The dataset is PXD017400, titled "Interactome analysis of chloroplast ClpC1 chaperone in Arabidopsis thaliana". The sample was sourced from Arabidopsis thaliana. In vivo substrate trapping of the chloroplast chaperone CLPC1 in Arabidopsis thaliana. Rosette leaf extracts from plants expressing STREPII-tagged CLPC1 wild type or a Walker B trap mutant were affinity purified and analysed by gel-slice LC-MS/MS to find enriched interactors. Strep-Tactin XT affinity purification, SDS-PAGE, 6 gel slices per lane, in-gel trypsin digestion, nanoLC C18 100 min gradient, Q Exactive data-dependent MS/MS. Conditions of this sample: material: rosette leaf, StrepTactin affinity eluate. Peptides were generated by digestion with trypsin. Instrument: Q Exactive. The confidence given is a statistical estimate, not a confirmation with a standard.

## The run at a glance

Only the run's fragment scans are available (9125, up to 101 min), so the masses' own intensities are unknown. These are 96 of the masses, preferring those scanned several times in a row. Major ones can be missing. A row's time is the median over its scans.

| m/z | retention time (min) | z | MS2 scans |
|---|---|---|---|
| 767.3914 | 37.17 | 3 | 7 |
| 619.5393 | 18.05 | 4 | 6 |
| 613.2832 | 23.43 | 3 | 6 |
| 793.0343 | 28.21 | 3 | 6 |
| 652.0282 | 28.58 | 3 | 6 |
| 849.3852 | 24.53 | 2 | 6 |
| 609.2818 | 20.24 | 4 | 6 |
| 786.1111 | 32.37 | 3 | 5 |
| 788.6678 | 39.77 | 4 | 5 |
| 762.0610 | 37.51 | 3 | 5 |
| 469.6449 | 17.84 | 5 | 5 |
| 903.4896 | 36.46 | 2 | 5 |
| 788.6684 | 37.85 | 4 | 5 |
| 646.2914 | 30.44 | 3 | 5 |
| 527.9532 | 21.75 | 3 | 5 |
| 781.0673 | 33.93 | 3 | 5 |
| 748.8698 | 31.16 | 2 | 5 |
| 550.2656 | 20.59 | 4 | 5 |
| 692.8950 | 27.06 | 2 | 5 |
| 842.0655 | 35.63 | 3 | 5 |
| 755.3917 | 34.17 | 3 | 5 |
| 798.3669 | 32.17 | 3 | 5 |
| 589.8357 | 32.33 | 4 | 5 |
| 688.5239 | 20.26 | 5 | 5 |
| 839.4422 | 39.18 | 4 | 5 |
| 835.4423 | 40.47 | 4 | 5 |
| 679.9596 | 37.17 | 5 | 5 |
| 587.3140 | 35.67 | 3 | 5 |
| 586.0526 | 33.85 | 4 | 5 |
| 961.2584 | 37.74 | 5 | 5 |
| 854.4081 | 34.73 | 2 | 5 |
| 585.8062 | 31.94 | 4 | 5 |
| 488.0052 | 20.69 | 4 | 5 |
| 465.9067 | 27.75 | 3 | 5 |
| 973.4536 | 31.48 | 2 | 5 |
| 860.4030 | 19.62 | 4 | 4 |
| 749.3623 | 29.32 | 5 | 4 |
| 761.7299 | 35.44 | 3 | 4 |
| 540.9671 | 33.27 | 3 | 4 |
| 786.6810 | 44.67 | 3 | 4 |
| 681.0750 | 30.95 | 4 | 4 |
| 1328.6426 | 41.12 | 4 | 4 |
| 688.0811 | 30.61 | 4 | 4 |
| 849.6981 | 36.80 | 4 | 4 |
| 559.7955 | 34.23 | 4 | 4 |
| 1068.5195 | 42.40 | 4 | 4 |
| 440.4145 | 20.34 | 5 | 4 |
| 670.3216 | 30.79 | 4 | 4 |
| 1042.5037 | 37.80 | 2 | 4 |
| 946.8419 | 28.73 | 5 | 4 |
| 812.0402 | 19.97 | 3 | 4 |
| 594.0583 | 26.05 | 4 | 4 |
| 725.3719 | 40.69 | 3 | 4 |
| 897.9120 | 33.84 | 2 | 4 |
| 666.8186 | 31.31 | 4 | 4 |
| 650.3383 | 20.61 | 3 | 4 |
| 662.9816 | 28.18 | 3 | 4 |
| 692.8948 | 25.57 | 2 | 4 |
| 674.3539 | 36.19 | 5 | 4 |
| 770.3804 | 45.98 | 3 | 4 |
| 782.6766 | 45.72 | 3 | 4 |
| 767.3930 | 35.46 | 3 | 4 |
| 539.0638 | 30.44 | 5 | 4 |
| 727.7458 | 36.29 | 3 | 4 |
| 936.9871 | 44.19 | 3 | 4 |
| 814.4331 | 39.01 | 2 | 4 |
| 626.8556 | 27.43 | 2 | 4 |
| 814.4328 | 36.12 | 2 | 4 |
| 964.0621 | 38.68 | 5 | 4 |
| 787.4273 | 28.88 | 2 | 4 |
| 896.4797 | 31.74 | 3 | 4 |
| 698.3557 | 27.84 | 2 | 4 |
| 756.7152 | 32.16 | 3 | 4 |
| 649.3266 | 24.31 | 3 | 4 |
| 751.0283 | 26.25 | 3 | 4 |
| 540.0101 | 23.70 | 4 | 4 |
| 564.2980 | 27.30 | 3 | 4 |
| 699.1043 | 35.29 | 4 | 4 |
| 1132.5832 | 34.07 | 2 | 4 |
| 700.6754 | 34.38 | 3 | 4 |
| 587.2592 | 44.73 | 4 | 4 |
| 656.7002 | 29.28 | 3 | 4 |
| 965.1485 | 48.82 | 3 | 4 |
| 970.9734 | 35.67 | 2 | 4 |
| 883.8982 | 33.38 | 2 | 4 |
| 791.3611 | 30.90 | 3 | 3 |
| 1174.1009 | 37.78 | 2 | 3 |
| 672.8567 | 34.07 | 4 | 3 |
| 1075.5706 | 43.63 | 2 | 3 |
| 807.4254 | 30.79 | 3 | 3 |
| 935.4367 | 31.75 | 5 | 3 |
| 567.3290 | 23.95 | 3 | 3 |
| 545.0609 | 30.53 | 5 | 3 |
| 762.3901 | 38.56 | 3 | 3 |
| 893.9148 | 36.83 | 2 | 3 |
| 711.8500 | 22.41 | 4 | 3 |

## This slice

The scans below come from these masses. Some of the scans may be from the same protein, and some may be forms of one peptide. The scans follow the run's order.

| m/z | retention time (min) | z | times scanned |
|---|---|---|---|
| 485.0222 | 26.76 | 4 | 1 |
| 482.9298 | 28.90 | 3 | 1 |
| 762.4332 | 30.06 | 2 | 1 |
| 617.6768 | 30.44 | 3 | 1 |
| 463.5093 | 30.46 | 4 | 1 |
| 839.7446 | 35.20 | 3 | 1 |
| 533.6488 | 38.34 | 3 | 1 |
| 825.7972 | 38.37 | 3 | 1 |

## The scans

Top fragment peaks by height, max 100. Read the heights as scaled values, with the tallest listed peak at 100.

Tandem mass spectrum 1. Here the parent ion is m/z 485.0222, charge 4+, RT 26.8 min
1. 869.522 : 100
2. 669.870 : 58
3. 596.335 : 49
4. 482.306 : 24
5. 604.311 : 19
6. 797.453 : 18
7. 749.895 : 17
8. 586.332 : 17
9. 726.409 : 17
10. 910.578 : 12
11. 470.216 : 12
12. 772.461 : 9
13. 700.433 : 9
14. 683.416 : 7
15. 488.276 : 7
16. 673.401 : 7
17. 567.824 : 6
Sequence: ATAELLFGAGHPVIKEQR
Chance of being right: 0.90
Annotated peaks: y10^2+ = 567.824; y11^2+ = 596.335; y12^2+ = 669.870; y5 = 673.401; y13^2+ = 726.409; y7 = 869.522

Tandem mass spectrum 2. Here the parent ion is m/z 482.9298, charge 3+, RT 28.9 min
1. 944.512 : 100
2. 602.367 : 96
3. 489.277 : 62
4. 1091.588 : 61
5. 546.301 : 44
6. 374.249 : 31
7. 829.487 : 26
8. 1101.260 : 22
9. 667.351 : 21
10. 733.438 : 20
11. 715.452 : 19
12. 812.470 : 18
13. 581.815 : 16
Sequence: IGNAFDNIIDAKR
Chance of being right: 0.99
Annotated peaks: y3 = 374.249; y4 = 489.277; y9^2+ = 546.301; y10^2+ = 581.815; y5 = 602.367; y12^2+ = 667.351; y6 = 715.452; y7-NH3 = 812.470; y7 = 829.487; y8 = 944.512; y9 = 1091.588

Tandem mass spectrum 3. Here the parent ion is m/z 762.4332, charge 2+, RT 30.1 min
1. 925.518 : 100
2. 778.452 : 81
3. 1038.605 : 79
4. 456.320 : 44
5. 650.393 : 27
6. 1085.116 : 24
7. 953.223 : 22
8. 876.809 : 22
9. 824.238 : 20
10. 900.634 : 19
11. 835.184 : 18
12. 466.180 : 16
Sequence: ATAELLFGAGHPVIK
Chance of being right: 0.90
Annotated peaks: y4 = 456.320; y6 = 650.393; y8 = 778.452; y9 = 925.518; y10 = 1038.605

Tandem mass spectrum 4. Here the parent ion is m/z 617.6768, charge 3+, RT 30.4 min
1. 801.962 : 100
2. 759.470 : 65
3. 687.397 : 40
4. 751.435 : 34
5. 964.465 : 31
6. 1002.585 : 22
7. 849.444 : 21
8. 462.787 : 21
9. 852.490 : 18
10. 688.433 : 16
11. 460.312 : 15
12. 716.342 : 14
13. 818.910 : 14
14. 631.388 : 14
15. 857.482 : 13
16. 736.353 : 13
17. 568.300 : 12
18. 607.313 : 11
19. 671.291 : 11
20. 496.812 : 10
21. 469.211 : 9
Sequence: FTTKEEIDKAVELTVK
Chance of being right: 0.99
Annotated peaks: y4 = 460.312; b5 = 607.313; y12^2+ = 687.397; y6 = 688.433; b6 = 736.353; y13^2+ = 751.435; y7 = 759.470; y14^2+ = 801.962; b7 = 849.444; y15^2+ = 852.490; b8 = 964.465; y9 = 1002.585

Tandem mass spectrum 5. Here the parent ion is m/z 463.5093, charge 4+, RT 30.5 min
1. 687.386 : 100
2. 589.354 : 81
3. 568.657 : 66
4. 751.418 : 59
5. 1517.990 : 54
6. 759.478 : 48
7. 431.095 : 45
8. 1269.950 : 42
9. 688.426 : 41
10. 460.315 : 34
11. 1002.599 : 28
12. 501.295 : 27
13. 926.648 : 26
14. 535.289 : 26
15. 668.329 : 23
Same neutral mass as scan 4, at another charge and at about the same time. Recurring here: scan 4's y4, y6, y7, y9, y12^2+ and y13^2+.
Sequence: FTTKEEIDKAVELTVK
Chance of being right: 0.90
Annotated peaks: y4 = 460.315; y13^3+ = 501.295; y15^3+ = 568.657; y5 = 589.354; y12^2+ = 687.386; y6 = 688.426; y13^2+ = 751.418; y7 = 759.478; y9 = 1002.599

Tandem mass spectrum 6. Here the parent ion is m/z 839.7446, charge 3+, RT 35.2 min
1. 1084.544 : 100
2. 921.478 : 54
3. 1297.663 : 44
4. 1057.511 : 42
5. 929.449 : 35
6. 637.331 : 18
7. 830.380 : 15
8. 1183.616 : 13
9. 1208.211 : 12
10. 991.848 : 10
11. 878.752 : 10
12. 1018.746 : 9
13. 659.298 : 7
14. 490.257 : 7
Sequence: GVATHGGSYVQYNVYGNLFEVSR
Chance of being right: 0.90
Annotated peaks: y4 = 490.257; y5 = 637.331; b13-NH3^2+ = 659.298; b9 = 830.380; y8 = 921.478; b10 = 929.449; b11 = 1057.511; y9 = 1084.544; y10 = 1183.616; y11 = 1297.663

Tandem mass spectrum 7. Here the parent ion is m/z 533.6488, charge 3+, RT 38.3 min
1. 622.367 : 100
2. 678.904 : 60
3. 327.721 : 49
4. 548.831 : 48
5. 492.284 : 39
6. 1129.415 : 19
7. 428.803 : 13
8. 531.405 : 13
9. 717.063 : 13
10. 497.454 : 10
Sequence: EIIFLVDDIPIRR
Chance of being right: 0.90
Annotated peaks: y5^2+ = 327.721; y8^2+ = 492.284; y9^2+ = 548.831; y10^2+ = 622.367; y11^2+ = 678.904

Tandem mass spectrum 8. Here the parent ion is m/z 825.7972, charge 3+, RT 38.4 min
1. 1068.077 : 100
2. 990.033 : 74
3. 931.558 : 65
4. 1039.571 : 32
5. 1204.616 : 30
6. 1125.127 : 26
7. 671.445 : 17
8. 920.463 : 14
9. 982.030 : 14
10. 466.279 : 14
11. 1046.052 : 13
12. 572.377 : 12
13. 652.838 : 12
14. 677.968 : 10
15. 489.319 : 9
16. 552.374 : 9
Sequence: LNLGVGAYRTEELQPYVLNVVK
Chance of being right: 0.90
Annotated peaks: y8^2+ = 466.279; y5 = 572.377; y6 = 671.445; y8 = 931.558; y17^2+ = 990.033; y18^2+ = 1039.571; y19^2+ = 1068.077

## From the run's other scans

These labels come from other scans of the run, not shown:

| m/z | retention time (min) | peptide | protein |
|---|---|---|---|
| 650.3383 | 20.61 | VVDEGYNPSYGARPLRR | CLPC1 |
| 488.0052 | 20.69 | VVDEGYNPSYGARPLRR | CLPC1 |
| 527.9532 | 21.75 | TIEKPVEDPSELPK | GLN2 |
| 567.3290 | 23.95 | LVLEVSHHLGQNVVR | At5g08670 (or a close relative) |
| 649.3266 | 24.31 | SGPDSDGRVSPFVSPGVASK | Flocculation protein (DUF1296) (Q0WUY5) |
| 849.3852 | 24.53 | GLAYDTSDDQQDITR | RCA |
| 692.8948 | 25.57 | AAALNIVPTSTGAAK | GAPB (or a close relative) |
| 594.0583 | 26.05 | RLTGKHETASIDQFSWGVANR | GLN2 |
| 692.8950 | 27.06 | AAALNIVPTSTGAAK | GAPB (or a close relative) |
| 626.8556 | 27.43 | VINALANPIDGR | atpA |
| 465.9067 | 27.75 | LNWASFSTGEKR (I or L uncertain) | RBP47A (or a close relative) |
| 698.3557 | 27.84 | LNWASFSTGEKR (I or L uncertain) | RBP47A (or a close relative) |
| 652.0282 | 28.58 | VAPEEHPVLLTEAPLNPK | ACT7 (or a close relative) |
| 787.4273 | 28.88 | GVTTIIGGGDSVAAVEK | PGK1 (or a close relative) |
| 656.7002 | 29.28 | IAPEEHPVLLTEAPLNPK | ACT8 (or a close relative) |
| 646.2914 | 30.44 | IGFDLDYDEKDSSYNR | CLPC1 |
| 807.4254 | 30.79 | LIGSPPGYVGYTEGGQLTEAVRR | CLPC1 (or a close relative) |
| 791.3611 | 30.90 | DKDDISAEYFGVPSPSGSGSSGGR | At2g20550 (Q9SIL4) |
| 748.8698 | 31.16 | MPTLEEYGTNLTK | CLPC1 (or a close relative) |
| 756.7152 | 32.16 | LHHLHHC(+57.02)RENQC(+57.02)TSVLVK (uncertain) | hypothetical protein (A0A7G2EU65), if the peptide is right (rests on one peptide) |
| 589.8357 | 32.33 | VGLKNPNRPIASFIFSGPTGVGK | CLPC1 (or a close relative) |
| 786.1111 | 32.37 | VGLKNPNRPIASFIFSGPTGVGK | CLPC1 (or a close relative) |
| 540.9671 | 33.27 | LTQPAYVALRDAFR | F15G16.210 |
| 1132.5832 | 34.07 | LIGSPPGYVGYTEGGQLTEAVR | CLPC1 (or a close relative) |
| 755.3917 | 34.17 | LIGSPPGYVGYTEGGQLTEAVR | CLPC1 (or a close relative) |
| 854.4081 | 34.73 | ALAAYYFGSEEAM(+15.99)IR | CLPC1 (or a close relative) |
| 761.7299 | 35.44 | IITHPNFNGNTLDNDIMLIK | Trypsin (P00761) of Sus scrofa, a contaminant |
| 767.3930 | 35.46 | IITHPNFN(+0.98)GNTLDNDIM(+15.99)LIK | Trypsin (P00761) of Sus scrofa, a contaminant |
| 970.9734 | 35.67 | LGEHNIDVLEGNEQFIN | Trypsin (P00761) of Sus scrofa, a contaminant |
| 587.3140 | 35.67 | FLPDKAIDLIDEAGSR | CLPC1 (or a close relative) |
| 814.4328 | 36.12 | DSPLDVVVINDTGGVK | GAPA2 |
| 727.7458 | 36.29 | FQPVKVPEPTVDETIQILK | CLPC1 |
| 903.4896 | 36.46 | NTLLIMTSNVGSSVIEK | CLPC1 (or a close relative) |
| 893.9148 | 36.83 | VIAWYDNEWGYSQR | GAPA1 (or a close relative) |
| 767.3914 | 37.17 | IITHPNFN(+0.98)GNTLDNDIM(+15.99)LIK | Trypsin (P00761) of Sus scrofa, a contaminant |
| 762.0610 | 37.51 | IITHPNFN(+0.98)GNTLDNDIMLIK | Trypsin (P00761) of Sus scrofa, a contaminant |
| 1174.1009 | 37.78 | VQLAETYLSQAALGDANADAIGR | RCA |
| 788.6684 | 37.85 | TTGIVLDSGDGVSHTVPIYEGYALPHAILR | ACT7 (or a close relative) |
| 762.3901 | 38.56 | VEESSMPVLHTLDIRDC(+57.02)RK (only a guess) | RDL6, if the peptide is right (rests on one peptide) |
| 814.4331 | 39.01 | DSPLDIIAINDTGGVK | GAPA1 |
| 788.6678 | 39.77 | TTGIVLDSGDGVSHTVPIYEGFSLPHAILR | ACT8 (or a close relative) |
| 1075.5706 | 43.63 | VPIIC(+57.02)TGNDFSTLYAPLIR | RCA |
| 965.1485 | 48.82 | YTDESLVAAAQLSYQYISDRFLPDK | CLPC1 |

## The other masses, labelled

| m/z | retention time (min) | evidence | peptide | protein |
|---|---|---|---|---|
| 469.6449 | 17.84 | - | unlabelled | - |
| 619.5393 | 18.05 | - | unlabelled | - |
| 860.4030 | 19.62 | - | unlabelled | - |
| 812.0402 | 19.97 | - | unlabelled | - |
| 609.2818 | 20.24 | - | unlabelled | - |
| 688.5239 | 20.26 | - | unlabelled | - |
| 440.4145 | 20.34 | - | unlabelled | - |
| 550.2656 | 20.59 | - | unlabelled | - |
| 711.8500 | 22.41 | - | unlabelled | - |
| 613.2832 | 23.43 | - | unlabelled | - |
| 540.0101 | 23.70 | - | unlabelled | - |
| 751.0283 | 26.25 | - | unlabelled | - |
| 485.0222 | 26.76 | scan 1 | ATAELLFGAGHPVIKEQR | ASP5 |
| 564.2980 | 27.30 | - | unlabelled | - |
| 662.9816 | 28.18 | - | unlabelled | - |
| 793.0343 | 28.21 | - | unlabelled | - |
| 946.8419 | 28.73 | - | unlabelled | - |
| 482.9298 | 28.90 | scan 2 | IGNAFDNIIDAKR | MPK4 (or a close relative) |
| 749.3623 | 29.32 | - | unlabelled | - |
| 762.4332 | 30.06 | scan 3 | ATAELLFGAGHPVIK | ASP5 |
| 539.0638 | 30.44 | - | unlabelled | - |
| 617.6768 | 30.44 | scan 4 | FTTKEEIDKAVELTVK | NIFS1 |
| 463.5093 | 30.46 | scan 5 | FTTKEEIDKAVELTVK | NIFS1 |
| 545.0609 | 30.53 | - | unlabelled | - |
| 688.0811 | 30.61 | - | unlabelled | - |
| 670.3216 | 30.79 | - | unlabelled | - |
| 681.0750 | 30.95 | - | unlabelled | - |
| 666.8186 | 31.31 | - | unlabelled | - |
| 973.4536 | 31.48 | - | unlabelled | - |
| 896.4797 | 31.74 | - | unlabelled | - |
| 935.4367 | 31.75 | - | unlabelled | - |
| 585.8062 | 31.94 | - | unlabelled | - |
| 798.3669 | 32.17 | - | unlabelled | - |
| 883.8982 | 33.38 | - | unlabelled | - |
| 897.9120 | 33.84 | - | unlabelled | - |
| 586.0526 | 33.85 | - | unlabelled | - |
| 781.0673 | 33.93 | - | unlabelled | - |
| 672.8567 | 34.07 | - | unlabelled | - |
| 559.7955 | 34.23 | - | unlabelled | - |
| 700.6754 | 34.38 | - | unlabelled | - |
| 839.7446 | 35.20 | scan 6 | GVATHGGSYVQYNVYGNLFEVSR | MPK4 |
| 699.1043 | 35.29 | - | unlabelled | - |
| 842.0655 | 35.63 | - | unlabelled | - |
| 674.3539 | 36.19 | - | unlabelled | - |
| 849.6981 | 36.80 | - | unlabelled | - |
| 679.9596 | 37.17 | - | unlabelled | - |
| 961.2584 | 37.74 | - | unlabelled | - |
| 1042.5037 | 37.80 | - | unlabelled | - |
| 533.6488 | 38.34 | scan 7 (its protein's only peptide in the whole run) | EIIFLVDDIPIRR | XTH32 (rests on one peptide) |
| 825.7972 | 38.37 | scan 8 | LNLGVGAYRTEELQPYVLNVVK | ASP5 |
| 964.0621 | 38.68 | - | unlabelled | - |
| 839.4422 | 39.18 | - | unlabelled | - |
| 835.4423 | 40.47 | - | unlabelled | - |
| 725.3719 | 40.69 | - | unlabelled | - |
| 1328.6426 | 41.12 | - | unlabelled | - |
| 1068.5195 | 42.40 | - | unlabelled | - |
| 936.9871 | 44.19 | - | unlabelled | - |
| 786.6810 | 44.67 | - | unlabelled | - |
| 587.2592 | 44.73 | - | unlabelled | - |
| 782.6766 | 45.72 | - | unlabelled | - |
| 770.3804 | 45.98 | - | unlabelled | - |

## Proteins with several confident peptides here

- Scans 1, 3 and 8: 3 peptides of Aspartate aminotransferase, chloroplastic (ASP5, P46248). These scans cover residues 80-101 and 128-145 of its 453 residues.
- Scans 2 and 6: 2 peptides of Mitogen-activated protein kinase 4 (MPK4, Q39024). These scans cover residues 18-40 and 74-86 of its 376 residues. 1 of the peptides could also come from a close relative.